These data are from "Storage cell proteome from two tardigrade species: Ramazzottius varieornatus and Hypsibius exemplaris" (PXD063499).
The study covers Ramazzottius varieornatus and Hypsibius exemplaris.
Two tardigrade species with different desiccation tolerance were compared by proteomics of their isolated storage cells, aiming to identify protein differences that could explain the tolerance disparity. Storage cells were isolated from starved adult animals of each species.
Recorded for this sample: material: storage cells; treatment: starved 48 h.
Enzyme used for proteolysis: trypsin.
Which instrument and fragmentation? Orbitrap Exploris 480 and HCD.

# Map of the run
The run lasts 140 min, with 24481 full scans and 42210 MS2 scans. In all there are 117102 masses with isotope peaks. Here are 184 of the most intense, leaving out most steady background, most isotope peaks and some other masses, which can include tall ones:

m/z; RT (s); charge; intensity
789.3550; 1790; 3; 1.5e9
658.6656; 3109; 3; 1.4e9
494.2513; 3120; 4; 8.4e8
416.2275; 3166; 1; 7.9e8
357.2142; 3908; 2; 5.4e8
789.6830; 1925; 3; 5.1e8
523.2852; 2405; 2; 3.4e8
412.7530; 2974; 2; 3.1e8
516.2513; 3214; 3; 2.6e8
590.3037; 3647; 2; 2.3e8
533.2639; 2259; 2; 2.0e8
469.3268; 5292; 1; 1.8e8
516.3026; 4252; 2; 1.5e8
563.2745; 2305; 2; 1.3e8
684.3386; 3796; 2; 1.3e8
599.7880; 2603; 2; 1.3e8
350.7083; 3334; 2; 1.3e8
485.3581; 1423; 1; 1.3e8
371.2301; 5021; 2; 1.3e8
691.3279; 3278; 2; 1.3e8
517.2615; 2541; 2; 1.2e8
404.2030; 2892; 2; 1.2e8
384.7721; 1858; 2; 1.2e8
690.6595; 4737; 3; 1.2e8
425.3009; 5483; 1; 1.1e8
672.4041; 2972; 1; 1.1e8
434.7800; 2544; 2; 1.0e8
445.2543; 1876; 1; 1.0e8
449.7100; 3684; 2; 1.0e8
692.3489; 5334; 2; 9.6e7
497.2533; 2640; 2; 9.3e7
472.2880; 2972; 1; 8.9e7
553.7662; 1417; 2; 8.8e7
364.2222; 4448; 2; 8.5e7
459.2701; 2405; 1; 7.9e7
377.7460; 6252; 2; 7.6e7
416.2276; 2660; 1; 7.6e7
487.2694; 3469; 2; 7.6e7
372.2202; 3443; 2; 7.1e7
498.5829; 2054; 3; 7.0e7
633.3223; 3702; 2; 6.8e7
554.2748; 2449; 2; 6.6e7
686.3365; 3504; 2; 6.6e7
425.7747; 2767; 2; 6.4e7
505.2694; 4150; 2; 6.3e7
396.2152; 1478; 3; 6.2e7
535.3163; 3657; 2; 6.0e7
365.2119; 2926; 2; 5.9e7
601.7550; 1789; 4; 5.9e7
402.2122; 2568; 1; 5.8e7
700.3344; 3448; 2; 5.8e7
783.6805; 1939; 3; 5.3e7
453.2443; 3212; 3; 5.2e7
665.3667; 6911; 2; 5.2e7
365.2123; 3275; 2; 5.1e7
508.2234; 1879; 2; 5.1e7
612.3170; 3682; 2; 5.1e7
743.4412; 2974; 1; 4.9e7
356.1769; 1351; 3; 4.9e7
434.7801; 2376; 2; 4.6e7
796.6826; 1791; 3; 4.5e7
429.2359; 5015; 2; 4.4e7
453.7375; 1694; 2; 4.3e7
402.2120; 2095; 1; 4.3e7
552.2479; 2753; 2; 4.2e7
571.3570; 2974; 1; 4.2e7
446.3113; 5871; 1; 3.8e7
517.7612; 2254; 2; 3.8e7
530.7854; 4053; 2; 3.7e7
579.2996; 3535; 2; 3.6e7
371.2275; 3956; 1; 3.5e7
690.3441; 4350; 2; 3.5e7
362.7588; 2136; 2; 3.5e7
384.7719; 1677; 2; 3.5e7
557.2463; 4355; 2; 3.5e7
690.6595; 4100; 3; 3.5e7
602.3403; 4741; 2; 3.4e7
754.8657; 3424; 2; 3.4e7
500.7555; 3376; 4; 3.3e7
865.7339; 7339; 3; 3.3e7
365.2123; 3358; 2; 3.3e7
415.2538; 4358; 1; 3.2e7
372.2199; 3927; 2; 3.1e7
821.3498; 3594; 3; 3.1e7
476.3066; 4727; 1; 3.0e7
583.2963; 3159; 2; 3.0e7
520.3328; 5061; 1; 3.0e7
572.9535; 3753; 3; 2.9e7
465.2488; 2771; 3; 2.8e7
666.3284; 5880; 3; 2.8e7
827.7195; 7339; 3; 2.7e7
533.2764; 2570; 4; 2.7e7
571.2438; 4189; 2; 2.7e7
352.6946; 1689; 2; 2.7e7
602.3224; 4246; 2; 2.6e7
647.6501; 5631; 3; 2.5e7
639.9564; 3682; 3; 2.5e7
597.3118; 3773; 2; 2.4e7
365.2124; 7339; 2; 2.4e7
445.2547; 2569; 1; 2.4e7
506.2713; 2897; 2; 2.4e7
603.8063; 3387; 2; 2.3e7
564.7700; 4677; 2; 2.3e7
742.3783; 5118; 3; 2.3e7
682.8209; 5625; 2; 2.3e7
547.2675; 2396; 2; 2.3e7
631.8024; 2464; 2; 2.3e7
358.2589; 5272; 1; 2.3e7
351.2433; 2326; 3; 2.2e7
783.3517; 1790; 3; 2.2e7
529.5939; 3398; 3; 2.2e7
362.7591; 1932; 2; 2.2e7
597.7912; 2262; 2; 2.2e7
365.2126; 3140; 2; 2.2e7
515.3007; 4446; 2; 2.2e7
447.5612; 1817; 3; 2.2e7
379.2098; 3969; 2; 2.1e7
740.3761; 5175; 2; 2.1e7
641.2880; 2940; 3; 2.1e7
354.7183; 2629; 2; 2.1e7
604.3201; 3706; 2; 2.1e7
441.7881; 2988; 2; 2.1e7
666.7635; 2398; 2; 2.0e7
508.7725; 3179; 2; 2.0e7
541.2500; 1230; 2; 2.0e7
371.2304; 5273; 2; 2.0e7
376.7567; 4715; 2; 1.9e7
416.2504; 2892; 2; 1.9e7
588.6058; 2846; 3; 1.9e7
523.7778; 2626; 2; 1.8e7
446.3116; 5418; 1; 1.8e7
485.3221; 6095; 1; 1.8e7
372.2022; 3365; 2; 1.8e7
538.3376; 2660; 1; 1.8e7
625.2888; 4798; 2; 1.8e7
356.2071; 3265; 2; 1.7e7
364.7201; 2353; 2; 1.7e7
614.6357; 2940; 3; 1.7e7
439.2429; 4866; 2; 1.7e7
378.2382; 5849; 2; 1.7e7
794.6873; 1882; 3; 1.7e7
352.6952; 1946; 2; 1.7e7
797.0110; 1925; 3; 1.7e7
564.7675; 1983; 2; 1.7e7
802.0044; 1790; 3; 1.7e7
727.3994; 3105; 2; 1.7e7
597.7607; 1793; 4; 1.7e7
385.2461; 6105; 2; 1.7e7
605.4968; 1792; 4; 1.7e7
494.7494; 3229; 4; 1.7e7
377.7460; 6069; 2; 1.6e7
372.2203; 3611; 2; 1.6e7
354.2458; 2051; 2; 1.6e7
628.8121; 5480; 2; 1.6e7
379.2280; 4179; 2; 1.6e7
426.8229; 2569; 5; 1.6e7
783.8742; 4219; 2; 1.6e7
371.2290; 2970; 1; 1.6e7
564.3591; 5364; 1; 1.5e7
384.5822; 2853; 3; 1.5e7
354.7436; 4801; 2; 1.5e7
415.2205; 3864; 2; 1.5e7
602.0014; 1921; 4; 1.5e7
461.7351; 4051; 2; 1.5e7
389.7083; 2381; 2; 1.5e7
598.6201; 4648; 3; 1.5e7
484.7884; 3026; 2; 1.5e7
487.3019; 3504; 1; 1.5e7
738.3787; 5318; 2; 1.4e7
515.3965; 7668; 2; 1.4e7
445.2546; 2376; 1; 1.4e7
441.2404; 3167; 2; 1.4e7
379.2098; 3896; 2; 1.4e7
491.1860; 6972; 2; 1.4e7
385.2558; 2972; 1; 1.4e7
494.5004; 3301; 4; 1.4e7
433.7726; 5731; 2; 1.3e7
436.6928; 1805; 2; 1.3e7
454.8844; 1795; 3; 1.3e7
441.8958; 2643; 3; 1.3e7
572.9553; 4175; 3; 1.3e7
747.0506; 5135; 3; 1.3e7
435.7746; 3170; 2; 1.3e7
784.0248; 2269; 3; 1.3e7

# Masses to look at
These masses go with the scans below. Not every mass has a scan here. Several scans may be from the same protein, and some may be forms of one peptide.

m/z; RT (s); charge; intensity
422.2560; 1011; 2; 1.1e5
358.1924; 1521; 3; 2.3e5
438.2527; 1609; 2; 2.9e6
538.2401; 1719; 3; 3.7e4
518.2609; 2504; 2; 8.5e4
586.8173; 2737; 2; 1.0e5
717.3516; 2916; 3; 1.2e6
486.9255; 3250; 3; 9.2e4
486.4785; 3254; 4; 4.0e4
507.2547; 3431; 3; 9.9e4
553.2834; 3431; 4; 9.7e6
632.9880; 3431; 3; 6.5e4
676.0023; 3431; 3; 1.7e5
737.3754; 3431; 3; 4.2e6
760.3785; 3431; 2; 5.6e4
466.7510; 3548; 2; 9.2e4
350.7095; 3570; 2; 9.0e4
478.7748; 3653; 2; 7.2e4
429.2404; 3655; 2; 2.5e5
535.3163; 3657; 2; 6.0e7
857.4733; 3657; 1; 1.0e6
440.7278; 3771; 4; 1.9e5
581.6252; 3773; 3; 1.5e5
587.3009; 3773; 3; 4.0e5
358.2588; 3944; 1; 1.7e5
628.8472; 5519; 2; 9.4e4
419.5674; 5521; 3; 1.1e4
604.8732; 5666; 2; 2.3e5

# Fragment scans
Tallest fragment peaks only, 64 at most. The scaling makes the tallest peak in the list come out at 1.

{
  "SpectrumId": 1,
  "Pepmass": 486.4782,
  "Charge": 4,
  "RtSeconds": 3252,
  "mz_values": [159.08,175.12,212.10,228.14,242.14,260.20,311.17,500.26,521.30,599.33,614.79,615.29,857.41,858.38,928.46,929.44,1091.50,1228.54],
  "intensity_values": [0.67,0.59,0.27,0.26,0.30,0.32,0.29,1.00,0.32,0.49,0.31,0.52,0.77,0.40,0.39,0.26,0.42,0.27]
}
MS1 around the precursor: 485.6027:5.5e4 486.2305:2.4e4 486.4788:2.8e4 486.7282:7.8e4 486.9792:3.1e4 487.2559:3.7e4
Peak labels: 175.12 y1, 500.26 y4, 599.33 y5, 857.41 y7, 928.46 y8, 1091.50 y9, 614.79 y10^2, 159.08 b2, 212.10 b3-18
Potential peptides: {"ASAGAEEVHYAEEVSTHR": "90%"}

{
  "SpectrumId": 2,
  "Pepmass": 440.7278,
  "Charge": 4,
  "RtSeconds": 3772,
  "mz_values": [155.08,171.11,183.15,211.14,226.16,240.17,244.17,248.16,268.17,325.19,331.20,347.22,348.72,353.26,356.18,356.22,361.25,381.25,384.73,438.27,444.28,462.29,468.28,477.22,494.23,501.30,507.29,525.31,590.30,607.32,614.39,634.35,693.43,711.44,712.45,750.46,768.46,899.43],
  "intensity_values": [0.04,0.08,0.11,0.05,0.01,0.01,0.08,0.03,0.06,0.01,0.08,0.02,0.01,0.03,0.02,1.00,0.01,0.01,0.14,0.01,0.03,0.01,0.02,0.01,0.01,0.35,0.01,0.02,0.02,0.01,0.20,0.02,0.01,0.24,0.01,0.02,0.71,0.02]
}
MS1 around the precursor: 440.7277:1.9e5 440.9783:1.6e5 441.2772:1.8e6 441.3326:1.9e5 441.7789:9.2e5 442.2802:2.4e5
Peak labels: 248.16 y2, 361.25 y3, 462.29 y4, 634.35 y6, 494.23 b4, 607.32 b5, 899.43 b7, 444.28 y4-18, 477.22 b4-17, 590.30 b5-17
Potential peptides: {"QIHDIYEVQGDTLTK": "90%"}

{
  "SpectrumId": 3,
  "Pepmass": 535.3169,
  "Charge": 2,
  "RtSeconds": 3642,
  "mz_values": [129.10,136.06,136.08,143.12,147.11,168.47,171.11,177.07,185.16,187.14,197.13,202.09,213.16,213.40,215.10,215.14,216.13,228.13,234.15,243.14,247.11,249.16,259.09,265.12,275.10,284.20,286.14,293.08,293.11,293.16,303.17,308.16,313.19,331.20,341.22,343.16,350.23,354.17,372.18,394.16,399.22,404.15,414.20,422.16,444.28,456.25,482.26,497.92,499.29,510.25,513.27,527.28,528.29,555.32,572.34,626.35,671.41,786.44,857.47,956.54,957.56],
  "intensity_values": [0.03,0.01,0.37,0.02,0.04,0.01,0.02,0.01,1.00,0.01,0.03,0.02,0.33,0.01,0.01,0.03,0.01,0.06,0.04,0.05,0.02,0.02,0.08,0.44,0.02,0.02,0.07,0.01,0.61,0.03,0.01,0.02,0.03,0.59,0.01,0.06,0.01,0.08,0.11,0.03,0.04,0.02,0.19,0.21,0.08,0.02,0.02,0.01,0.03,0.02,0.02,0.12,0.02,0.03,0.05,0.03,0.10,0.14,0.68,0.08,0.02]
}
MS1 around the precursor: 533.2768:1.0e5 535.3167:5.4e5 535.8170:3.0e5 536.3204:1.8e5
Peak labels: 147.11 y1, 234.15 y2, 331.20 y3, 444.28 y4, 572.34 y5, 671.41 y6, 786.44 y7, 857.47 y8, 956.54 y9, 213.16 b2, 284.20 b3, 399.22 b4, 626.35 b6, 129.10 y1-18, 216.13 y2-18, 313.19 y3-18, 185.16 a2, 143.12 internal-VA-28, 171.11 internal-VA, 215.10 internal-DV, 228.13 internal-VQ, 286.14 internal-VAD, 343.16 internal-DVQ, 414.20 internal-ADVQ, 456.25 internal-DVQI
Potential peptides: {"LVADVQIPSK": "99%"}

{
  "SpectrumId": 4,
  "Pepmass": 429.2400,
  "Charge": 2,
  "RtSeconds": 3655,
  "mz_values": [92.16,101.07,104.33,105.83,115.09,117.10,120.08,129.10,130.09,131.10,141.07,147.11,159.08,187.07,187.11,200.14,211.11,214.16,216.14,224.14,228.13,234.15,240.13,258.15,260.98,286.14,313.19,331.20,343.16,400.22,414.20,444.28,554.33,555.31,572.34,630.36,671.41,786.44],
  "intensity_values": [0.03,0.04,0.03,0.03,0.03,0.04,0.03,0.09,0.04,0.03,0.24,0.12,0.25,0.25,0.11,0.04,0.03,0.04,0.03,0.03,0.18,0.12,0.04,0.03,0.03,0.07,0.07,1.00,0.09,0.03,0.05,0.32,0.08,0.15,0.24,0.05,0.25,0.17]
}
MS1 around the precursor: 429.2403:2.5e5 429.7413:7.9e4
Compared with scan 3, the neutral mass is about 212.15 Da lighter. The peaks in common include scan 3's y1, y2, y3, y4, y5, y6 and y7. Moved by the same mass: that scan's b4 to 187.07 (b2 here), b6 to 414.20 (b4 here).
Peak labels: 147.11 y1, 234.15 y2, 331.20 y3, 444.28 y4, 572.34 y5, 671.41 y6, 786.44 y7, 187.07 b2, 286.14 b3, 414.20 b4, 129.10 y1-18, 130.09 y1-17, 216.14 y2-18, 313.19 y3-18, 554.33 y5-18, 555.31 y5-17, 159.08 a2, 258.15 a3, 200.14 internal-VQ-28, 228.13 internal-VQ, 343.16 internal-DVQ, 101.07 imm Q
Potential peptides: {"ADVQIPSK": "99%"}

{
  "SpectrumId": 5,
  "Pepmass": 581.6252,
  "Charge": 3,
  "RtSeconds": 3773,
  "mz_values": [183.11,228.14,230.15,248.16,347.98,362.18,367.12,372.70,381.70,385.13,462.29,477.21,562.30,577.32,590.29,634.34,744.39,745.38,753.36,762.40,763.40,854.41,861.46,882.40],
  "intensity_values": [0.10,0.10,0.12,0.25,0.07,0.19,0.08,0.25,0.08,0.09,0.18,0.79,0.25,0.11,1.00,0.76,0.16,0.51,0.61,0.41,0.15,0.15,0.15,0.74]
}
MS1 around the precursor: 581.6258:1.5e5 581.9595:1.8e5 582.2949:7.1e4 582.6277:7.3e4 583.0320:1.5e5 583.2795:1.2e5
Against scan 2, this peptide measures about 17.03 Da lighter. The peaks in common include scan 2's y2, y4 and y6. Moved by the same mass: scan 2's b4 to 477.21, b5 to 590.29, b7 to 882.40.
Peak labels: 248.16 y2, 462.29 y4, 577.32 y5, 634.34 y6, 762.40 y7, 381.70 y7^2, 861.46 y8, 362.18 b3, 477.21 b4, 590.29 b5, 753.36 b6, 882.40 b7, 230.15 y2-18, 744.39 y7-18, 745.38 y7-17, 372.70 y7-18^2, 562.30 a5, 228.14 internal-VQ
Potential peptides: {"(pyro)-QIHDIYEVQGDTLTK": "99%"}

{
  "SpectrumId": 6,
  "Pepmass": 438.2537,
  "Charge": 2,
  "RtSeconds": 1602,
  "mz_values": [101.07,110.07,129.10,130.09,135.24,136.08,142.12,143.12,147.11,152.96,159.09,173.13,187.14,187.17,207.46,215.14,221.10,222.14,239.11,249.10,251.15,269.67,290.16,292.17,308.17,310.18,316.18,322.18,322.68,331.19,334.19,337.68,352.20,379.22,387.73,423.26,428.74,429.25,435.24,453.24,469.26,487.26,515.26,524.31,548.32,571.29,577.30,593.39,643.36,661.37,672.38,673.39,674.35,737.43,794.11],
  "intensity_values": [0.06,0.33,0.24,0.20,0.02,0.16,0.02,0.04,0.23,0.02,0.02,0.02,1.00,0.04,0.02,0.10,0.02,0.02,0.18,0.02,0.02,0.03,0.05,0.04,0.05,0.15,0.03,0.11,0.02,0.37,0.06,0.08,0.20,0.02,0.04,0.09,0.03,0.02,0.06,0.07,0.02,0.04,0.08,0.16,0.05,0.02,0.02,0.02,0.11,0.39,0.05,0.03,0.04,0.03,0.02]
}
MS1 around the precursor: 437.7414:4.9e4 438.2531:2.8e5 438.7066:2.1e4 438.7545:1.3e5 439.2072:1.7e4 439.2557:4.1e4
Peak labels: 147.11 y1, 310.18 y2, 423.26 y3, 524.31 y4, 661.37 y5, 331.19 y5^2, 387.73 y6^2, 215.14 b2, 352.20 b3, 453.24 b4, 129.10 y1-18, 130.09 y1-17, 643.36 y5-18, 322.18 y5-18^2, 379.22 y6-17^2, 334.19 b3-18, 435.24 b4-18, 548.32 b5-18, 187.14 a2, 429.25 parent-18^2, 221.10 internal-HT-18, 239.11 internal-HT, 251.15 internal-IH, 515.26 internal-HTIY, 110.07 imm H, 136.08 imm Y
Potential peptides: {"TIHTIYK": "99%"}

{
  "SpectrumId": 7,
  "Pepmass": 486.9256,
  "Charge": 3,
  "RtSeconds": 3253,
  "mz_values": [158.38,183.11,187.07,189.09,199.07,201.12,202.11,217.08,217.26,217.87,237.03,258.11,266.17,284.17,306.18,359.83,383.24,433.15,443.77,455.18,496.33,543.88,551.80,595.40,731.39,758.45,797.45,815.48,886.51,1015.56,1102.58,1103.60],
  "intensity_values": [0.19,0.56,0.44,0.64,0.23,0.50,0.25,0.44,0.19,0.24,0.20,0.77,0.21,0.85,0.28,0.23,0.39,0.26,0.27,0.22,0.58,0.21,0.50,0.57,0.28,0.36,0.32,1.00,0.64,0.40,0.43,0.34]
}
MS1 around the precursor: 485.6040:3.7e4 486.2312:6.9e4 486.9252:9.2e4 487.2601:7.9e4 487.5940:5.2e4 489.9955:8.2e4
Peak labels: 284.17 y2, 383.24 y3, 496.33 y4, 595.40 y5, 758.45 y6, 815.48 y7, 886.51 y8, 443.77 y8^2, 1015.56 y9, 551.80 y10^2, 258.11 b3, 187.07 internal-GE, 189.09 internal-SE-28, 199.07 internal-SE-18, 217.08 internal-SE
Potential peptides: {"AGEVSEAGYVIVHK": "99%"}

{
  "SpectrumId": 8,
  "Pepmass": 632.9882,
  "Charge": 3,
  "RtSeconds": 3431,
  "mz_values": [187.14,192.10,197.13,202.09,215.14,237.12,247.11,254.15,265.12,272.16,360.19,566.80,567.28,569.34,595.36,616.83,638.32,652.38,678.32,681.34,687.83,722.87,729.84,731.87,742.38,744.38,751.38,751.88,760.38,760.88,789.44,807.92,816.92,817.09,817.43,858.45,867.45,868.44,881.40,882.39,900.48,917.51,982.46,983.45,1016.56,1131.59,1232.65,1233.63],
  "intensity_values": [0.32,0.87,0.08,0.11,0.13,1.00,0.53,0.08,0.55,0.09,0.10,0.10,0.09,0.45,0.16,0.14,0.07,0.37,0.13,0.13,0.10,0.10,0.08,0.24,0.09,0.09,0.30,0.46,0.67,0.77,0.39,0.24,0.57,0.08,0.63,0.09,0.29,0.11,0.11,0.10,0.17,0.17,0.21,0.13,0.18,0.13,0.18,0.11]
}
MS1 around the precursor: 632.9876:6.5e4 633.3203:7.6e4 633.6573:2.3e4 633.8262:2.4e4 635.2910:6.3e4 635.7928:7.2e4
Peak labels: 595.36 y5, 652.38 y6, 789.44 y7, 917.51 y8, 1016.56 y9, 1131.59 y10, 1232.65 y11, 616.83 y11^2, 681.34 y12^2, 731.87 y13^2, 760.38 y14^2, 816.92 y15^2, 867.45 y16^2, 265.12 b2, 881.40 b8, 900.48 y8-17, 722.87 y13-18^2, 751.38 y14-18^2, 751.88 y14-17^2, 807.92 y15-18^2, 858.45 y16-18^2, 247.11 b2-18, 360.19 b3-18, 237.12 a2, 187.14 internal-TL-28, 197.13 internal-TL-18, 215.14 internal-TL, 760.88 y14^2 iso1, 817.43 y15^2 iso1
Potential peptides: {"YTLGTETDVQHGPHTIK": "99%"}

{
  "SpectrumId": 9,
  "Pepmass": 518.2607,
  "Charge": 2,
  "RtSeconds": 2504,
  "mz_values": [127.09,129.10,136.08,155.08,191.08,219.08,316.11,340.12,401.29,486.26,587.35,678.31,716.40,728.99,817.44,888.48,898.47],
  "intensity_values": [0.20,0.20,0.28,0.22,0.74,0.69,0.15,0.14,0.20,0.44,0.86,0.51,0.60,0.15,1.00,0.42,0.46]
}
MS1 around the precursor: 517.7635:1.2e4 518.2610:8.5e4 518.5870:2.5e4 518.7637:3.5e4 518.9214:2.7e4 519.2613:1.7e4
Peak labels: 401.29 y3, 587.35 y5, 716.40 y6, 817.44 y7, 888.48 y8, 219.08 b2, 155.08 b2-64, 191.08 a2, 486.26 parent-64^2, 316.11 internal-EGE
Potential peptides: {"M(ox)ATEGELIR": "99%"}

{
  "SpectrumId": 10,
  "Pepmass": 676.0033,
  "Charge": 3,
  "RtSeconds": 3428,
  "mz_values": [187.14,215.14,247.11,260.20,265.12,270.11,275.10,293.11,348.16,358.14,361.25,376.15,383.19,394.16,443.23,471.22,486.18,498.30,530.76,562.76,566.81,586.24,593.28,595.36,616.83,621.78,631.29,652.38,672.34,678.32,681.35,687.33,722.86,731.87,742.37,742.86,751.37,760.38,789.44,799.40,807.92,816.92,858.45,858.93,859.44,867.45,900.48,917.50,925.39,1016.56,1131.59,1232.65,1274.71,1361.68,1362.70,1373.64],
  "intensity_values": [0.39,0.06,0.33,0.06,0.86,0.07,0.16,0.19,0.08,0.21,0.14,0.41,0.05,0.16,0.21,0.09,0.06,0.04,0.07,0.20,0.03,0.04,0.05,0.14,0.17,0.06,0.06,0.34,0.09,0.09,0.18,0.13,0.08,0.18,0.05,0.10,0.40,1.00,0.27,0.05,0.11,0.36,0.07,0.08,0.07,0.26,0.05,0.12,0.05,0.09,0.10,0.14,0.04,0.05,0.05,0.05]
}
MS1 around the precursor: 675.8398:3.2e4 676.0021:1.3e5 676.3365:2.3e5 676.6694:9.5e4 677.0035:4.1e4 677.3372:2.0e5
Relative to scan 8, this peptide measures about 129.05 Da heavier. The two peak together, so the shorter may have broken off the longer in the ion source. Shared peaks include scan 8's y10, y11, y11^2, y12^2, y13^2, y14^2, y15^2 and y16^2. Shifted by that mass: scan 8's b2 to 394.16 (b3 here).
Peak labels: 260.20 y2, 361.25 y3, 498.30 y4, 595.36 y5, 652.38 y6, 789.44 y7, 917.50 y8, 1016.56 y9, 1131.59 y10, 1232.65 y11, 616.83 y11^2, 1361.68 y12, 681.35 y12^2, 731.87 y13^2, 760.38 y14^2, 816.92 y15^2, 867.45 y16^2, 293.11 b2, 394.16 b3, 900.48 y8-17, 672.34 y12-18^2, 722.86 y13-18^2, 751.37 y14-18^2, 807.92 y15-18^2, 858.45 y16-18^2, 858.93 y16-17^2, 275.10 b2-18, 376.15 b3-18, 265.12 a2, 187.14 internal-TL-28, 215.14 internal-TL
Potential peptides: {"EYTLGTETDVQHGPHTIK": "99%"}

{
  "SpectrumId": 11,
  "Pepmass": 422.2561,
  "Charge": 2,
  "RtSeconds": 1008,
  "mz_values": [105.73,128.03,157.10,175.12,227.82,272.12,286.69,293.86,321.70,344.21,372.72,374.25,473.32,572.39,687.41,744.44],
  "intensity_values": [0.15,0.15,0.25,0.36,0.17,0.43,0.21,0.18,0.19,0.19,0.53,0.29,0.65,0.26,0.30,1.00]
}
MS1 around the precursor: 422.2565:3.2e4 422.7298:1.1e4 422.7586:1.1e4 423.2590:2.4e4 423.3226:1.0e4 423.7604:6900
Peak labels: 175.12 y1, 374.25 y3, 473.32 y4, 572.39 y5, 286.69 y5^2, 687.41 y6, 344.21 y6^2, 744.44 y7, 372.72 y7^2, 157.10 b2, 272.12 b3
Potential peptides: {"VGDVVAKR": "99%"}

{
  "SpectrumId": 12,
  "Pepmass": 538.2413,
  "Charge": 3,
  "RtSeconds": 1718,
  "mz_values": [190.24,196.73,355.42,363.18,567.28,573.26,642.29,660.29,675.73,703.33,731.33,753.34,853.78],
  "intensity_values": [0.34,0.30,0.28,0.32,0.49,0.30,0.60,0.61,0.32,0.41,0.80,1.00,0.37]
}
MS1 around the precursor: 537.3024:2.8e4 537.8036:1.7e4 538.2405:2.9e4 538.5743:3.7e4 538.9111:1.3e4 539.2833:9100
Peak labels: 363.18 y3, 567.28 y5, 753.34 y7, 573.26 b5, 660.29 b6, 731.33 b7, 642.29 b6-18
Potential peptides: {"REAESSAEGEGFSEK": "90%"}

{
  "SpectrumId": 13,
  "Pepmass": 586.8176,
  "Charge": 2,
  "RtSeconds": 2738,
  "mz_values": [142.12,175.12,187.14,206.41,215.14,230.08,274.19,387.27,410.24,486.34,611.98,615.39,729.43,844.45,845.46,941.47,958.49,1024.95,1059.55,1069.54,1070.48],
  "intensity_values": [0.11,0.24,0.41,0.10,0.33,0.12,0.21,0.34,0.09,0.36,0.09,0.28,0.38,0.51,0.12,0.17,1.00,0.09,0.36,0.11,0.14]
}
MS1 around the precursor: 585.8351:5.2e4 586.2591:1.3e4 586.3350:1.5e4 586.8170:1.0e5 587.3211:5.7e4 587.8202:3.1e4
Peak labels: 175.12 y1, 274.19 y2, 387.27 y3, 486.34 y4, 615.39 y5, 729.43 y6, 844.45 y7, 958.49 y8, 1059.55 y9, 215.14 b2, 941.47 y8-17, 187.14 a2, 230.08 internal-ND
Potential peptides: {"LTNDNEVIVR": "99%"}

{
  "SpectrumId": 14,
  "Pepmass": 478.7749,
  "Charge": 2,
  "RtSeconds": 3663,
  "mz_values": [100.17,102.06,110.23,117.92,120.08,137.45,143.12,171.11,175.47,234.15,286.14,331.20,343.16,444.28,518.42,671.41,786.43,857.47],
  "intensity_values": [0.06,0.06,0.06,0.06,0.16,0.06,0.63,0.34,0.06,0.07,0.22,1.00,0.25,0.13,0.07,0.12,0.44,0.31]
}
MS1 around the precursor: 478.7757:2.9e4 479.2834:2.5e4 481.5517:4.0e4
Relative to scan 4, this peptide measures about 99.07 Da heavier. Recurring here: scan 4's y2, y3, y4, y6 and y7. Shifted by that mass: scan 4's b2 to 286.14 (b3 here).
Peak labels: 234.15 y2, 331.20 y3, 444.28 y4, 671.41 y6, 786.43 y7, 857.47 y8, 171.11 b2, 286.14 b3, 143.12 a2, 343.16 internal-DVQ
Potential peptides: {"VADVQIPSK": "99%"}

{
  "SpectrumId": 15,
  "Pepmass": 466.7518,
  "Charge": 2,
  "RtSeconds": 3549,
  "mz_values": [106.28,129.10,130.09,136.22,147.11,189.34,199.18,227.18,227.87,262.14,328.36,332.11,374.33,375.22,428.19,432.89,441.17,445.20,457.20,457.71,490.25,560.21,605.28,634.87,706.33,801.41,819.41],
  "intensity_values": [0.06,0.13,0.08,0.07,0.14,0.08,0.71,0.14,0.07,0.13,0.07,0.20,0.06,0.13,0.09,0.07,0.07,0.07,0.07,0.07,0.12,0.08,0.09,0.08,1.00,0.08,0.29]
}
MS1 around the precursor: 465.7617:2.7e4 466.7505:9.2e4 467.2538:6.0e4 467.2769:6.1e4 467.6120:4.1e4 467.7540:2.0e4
Peak labels: 147.11 y1, 262.14 y2, 375.22 y3, 490.25 y4, 605.28 y5, 706.33 y6, 819.41 y7, 227.18 b2, 129.10 y1-18, 130.09 y1-17, 801.41 y7-18, 199.18 a2, 332.11 internal-TDD, 445.20 internal-LTDD
Potential peptides: {"LLTDDLDK": "99%"}

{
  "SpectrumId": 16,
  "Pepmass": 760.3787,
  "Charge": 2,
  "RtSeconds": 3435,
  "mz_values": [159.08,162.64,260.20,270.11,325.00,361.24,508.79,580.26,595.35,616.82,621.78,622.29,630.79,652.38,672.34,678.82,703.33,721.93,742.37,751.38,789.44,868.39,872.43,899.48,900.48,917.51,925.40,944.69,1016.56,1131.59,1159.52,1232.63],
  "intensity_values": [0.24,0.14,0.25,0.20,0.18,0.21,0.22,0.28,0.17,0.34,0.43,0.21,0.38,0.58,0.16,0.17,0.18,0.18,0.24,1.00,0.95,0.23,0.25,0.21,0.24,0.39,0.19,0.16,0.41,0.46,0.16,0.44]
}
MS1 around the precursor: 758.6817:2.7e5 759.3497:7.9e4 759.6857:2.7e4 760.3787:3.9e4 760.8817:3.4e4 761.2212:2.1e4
Against scan 8, this peptide measures about 377.20 Da lighter. The two peak together, so the shorter may have broken off the longer in the ion source. The peaks in common include scan 8's y5, y6, y7, y8, y9, y10, y11 and y11^2.
Peak labels: 260.20 y2, 361.24 y3, 595.35 y5, 652.38 y6, 789.44 y7, 917.51 y8, 1016.56 y9, 508.79 y9^2, 1131.59 y10, 1232.63 y11, 616.82 y11^2, 159.08 b2, 868.39 b8, 925.40 b9, 1159.52 b11, 580.26 b11^2, 630.79 b12^2, 899.48 y8-18, 900.48 y8-17, 672.34 y12-18^2, 270.11 b3-18, 621.78 b12-18^2, 678.82 b13-17^2, 751.38 parent-18^2
Potential peptides: {"GTETDVQHGPHTIK": "99%"}

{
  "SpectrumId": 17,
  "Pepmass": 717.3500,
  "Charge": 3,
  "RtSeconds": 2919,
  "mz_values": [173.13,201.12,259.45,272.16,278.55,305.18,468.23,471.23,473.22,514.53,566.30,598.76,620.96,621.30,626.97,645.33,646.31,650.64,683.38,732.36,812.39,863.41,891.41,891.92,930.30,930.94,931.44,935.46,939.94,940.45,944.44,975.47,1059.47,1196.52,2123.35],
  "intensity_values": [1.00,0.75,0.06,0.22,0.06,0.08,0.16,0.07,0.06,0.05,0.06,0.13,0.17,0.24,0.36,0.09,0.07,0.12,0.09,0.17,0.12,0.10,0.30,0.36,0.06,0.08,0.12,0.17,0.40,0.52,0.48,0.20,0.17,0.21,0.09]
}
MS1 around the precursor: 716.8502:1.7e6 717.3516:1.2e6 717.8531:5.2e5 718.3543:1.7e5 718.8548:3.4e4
Peak labels: 305.18 y3, 645.33 y6, 732.36 y7, 944.44 y9, 1059.47 y10, 1196.52 y11, 598.76 y11^2, 812.39 y16^2, 891.41 y18^2, 939.94 y19^2, 626.97 y19^3, 975.47 y20^2, 201.12 b2, 272.16 b3, 930.94 y19-18^2, 931.44 y19-17^2, 566.30 b7-18, 173.13 a2, 891.92 y18^2 iso1, 940.45 y19^2 iso1
Potential peptides: {"TVAPGTGGTLVHDPDSPQDASK": "90%"}

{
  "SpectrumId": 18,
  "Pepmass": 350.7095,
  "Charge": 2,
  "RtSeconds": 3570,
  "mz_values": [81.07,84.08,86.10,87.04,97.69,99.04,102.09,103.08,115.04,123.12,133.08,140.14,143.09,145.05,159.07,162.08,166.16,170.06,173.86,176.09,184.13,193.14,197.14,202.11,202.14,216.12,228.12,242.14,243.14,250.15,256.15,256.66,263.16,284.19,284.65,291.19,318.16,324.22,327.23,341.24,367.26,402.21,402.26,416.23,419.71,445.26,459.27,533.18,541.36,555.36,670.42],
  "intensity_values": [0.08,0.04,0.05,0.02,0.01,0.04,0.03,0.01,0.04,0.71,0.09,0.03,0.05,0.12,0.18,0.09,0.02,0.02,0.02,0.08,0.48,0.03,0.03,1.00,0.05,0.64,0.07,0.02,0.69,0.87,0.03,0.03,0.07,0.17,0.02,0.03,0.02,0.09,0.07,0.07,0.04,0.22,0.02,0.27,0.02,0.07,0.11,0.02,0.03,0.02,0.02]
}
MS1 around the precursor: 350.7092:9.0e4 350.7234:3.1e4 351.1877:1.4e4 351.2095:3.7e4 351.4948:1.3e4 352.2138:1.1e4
Peak labels: none
Potential peptides: no reliable match

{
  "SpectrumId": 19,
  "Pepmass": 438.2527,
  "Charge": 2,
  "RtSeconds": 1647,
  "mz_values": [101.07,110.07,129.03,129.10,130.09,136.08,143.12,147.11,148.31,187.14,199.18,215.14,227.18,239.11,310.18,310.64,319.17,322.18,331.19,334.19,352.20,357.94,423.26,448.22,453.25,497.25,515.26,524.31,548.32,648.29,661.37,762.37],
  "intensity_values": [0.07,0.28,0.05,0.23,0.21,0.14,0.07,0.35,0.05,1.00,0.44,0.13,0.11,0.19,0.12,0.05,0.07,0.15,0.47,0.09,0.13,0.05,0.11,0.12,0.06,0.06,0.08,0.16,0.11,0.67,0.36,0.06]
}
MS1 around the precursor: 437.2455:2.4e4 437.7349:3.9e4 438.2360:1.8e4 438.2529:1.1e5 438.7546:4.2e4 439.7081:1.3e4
Same precursor as scan 6. Recurring here: that scan's b3, b4, y1, y2, y3, y4, y5 and y5^2.
Peak labels: 147.11 y1, 310.18 y2, 423.26 y3, 524.31 y4, 661.37 y5, 331.19 y5^2, 215.14 b2, 352.20 b3, 453.25 b4, 129.10 y1-18, 130.09 y1-17, 322.18 y5-18^2, 334.19 b3-18, 548.32 b5-18, 187.14 a2, 239.11 internal-HT, 515.26 internal-HTIY, 110.07 imm H, 136.08 imm Y
Potential peptides: {"TIHTIYK": "99%"}

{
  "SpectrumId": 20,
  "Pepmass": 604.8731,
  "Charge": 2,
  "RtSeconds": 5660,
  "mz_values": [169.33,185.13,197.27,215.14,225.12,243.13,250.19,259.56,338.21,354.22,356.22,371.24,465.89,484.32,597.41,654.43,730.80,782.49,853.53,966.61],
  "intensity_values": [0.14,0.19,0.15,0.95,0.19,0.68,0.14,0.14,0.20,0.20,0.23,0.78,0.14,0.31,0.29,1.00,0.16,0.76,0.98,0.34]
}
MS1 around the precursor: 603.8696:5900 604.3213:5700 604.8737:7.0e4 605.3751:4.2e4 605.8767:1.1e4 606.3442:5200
Peak labels: 371.24 y3, 484.32 y4, 597.41 y5, 654.43 y6, 782.49 y7, 853.53 y8, 966.61 y9, 243.13 b2, 356.22 b3, 354.22 y3-17, 225.12 b2-18, 338.21 b3-18, 215.14 a2, 185.13 internal-LA
Potential peptides: {"ELLAQGLLPVR": "99%"}

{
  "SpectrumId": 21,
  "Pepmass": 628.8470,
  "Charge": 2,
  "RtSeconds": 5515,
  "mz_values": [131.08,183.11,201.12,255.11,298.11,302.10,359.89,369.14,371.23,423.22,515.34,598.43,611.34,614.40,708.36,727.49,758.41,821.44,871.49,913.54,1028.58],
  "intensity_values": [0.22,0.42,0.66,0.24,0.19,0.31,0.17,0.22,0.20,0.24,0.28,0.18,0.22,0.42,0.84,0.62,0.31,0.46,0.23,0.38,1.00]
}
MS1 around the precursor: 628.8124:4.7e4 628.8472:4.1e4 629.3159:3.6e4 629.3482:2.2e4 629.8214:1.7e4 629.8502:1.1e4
Peak labels: 515.34 y4, 614.40 y5, 727.49 y6, 913.54 y8, 1028.58 y9, 201.12 a2, 302.10 internal-DGE
Potential peptides: {"EVDGEIVNILR": "95%"}

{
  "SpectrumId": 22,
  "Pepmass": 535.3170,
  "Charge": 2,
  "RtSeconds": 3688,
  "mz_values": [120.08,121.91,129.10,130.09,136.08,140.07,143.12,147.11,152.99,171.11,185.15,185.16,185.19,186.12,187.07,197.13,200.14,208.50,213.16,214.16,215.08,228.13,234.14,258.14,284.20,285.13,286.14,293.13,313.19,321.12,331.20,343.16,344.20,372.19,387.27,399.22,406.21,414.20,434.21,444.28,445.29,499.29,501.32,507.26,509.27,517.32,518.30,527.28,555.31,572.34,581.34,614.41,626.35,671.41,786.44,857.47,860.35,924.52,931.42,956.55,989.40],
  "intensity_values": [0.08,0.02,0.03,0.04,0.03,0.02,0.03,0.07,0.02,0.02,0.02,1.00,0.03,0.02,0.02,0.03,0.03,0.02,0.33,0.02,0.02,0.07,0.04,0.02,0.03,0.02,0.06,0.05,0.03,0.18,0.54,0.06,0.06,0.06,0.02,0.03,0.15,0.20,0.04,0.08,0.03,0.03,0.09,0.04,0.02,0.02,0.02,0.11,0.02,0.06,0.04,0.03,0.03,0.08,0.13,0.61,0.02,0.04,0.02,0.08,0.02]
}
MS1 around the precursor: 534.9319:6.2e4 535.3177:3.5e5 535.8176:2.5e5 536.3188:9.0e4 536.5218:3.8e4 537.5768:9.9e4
Same precursor as scan 3. Shared peaks include scan 3's y2, y3, y4, y5, y6, y7, y8 and y9.
Peak labels: 147.11 y1, 234.14 y2, 331.20 y3, 444.28 y4, 572.34 y5, 671.41 y6, 786.44 y7, 857.47 y8, 956.55 y9, 213.16 b2, 284.20 b3, 399.22 b4, 626.35 b6, 129.10 y1-18, 130.09 y1-17, 313.19 y3-18, 555.31 y5-17, 185.16 a2, 143.12 internal-VA-28, 171.11 internal-VA, 187.07 internal-AD, 200.14 internal-VQ-28, 228.13 internal-VQ, 286.14 internal-VAD, 343.16 internal-DVQ, 414.20 internal-ADVQ
Potential peptides: {"LVADVQIPSK": "99%"}

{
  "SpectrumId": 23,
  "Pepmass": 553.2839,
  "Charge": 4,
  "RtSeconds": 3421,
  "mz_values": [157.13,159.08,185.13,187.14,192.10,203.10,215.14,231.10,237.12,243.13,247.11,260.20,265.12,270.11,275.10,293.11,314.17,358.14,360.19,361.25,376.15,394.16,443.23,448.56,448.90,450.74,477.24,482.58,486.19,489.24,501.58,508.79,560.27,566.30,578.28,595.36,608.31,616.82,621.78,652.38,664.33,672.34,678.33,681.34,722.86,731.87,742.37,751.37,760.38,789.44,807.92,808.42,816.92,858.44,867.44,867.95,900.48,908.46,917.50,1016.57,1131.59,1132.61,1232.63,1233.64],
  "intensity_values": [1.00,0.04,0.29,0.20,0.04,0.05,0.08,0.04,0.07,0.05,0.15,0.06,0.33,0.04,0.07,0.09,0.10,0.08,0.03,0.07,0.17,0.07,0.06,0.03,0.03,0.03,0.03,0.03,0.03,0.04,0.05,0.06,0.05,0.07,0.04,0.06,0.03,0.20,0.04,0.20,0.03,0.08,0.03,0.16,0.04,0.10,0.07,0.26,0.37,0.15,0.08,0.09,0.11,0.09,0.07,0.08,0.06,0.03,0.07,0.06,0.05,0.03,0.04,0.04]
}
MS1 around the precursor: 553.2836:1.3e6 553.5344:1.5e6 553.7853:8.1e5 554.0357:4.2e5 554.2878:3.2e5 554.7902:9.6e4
Compared with scan 10, this peptide measures about 184.12 Da heavier. The two peak together, so the shorter may have broken off the longer in the ion source. Shared peaks include scan 10's y10, y11, y11^2, y12^2, y13^2, y14^2, y15^2 and y16^2. Moved by the same mass: that scan's b2 to 477.24 (b4 here), b3 to 578.28 (b5 here).
Peak labels: 260.20 y2, 361.25 y3, 595.36 y5, 652.38 y6, 789.44 y7, 917.50 y8, 1016.57 y9, 508.79 y9^2, 1131.59 y10, 566.30 y10^2, 1232.63 y11, 616.82 y11^2, 681.34 y12^2, 731.87 y13^2, 760.38 y14^2, 816.92 y15^2, 867.44 y16^2, 185.13 b2, 314.17 b3, 477.24 b4, 578.28 b5, 900.48 y8-17, 450.74 y8-17^2, 608.31 y11-17^2, 672.34 y12-18^2, 722.86 y13-18^2, 751.37 y14-18^2, 807.92 y15-18^2, 808.42 y15-17^2, 858.44 y16-18^2, 560.27 b5-18, 157.13 a2, 159.08 internal-GT, 187.14 internal-TL-28, 203.10 internal-TE-28, 215.14 internal-TL, 231.10 internal-TE, 237.12 internal-YT-28, 243.13 internal-IE, 247.11 internal-YT-18, 265.12 internal-YT, 275.10 internal-EY-18, 293.11 internal-EY, 376.15 internal-EYT-18, 394.16 internal-EYT, 867.95 y16^2 iso1, 1233.64 y11 iso1
Potential peptides: {"AIEYTLGTETDVQHGPHTIK": "99%"}

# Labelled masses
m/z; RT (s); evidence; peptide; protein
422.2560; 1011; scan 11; VGDVVAKR; SAHS 53582
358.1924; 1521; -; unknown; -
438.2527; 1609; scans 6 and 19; TIHTIYK; SAHS 53582
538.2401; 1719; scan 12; REAESSAEGEGFSEK; Ankyrin-2 (A0A1W0WWH4)
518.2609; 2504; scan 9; M(ox)ATEGELIR; Ankyrin-2 (A0A1W0WWH4)
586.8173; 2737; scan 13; LTNDNEVIVR; Aldose 1-epimerase (A0A9X6RK39)
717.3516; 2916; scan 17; TVAPGTGGTLVHDPDSPQDASK; NADH dehydrogenase [ubiquinone] 1 beta subcomplex subunit 10 (A0A1W0X9X3)
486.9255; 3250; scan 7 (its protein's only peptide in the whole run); AGEVSEAGYVIVHK; Ubiquitin-like domain-containing protein (A0A9X6NDK0) (rests on one peptide)
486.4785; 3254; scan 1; ASAGAEEVHYAEEVSTHR; Ankyrin-2 (A0A1W0WWH4)
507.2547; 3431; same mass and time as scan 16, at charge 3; GTETDVQHGPHTIK; SAHS 53582
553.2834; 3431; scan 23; AIEYTLGTETDVQHGPHTIK; SAHS 53582
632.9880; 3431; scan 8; YTLGTETDVQHGPHTIK; SAHS 53582
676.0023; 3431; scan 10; EYTLGTETDVQHGPHTIK; SAHS 53582
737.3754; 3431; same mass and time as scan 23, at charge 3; AIEYTLGTETDVQHGPHTIK; SAHS 53582
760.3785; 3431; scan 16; GTETDVQHGPHTIK; SAHS 53582
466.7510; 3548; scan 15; LLTDDLDK; Ankyrin-2 (A0A1W0WWH4)
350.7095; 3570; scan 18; unknown; -
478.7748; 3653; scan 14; VADVQIPSK; SAHS 53582
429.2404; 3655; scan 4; ADVQIPSK; SAHS 53582
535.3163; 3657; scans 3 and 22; LVADVQIPSK; SAHS 53582
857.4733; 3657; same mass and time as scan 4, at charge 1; ADVQIPSK; SAHS 53582
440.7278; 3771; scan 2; QIHDIYEVQGDTLTK; SAHS 53582
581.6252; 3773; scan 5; (pyro)-QIHDIYEVQGDTLTK; SAHS 53582
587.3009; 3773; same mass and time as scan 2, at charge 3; QIHDIYEVQGDTLTK; SAHS 53582
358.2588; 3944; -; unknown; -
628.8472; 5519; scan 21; EVDGEIVNILR; NADH dehydrogenase [ubiquinone] 1 beta subcomplex subunit 10 (A0A1W0X9X3)
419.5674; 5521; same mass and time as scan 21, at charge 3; EVDGEIVNILR; NADH dehydrogenase [ubiquinone] 1 beta subcomplex subunit 10 (A0A1W0X9X3)
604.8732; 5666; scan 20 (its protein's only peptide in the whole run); ELLAQGLLPVR; Eukaryotic translation initiation factor 3 subunit C (A0A1D1UXC4) (rests on one peptide)

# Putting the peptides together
- Scans 1, 9, 12 and 15: 4 peptides of Ankyrin-2 (BV898_06528, A0A1W0WWH4). These scans cover residues 3334-3341, 3565-3579, 3642-3650 and 3657-3674 of its 4649 residues.
- Scans 2, 3, 4, 5, 6, 8, 10, 11, 14, 16, 19, 22 and 23: 10 peptides of Secretory-abundant heat soluble protein 53582 (SAHS 53582, P0CU40). These scans cover residues 62-68, 87-106, 116-125, 128-142 and 146-153 of its 163 residues.
- Scans 17 and 21: 2 peptides of NADH dehydrogenase [ubiquinone] 1 beta subcomplex subunit 10 (BV898_01874, A0A1W0X9X3). These scans cover residues 177-187 and 292-313 of its 330 residues.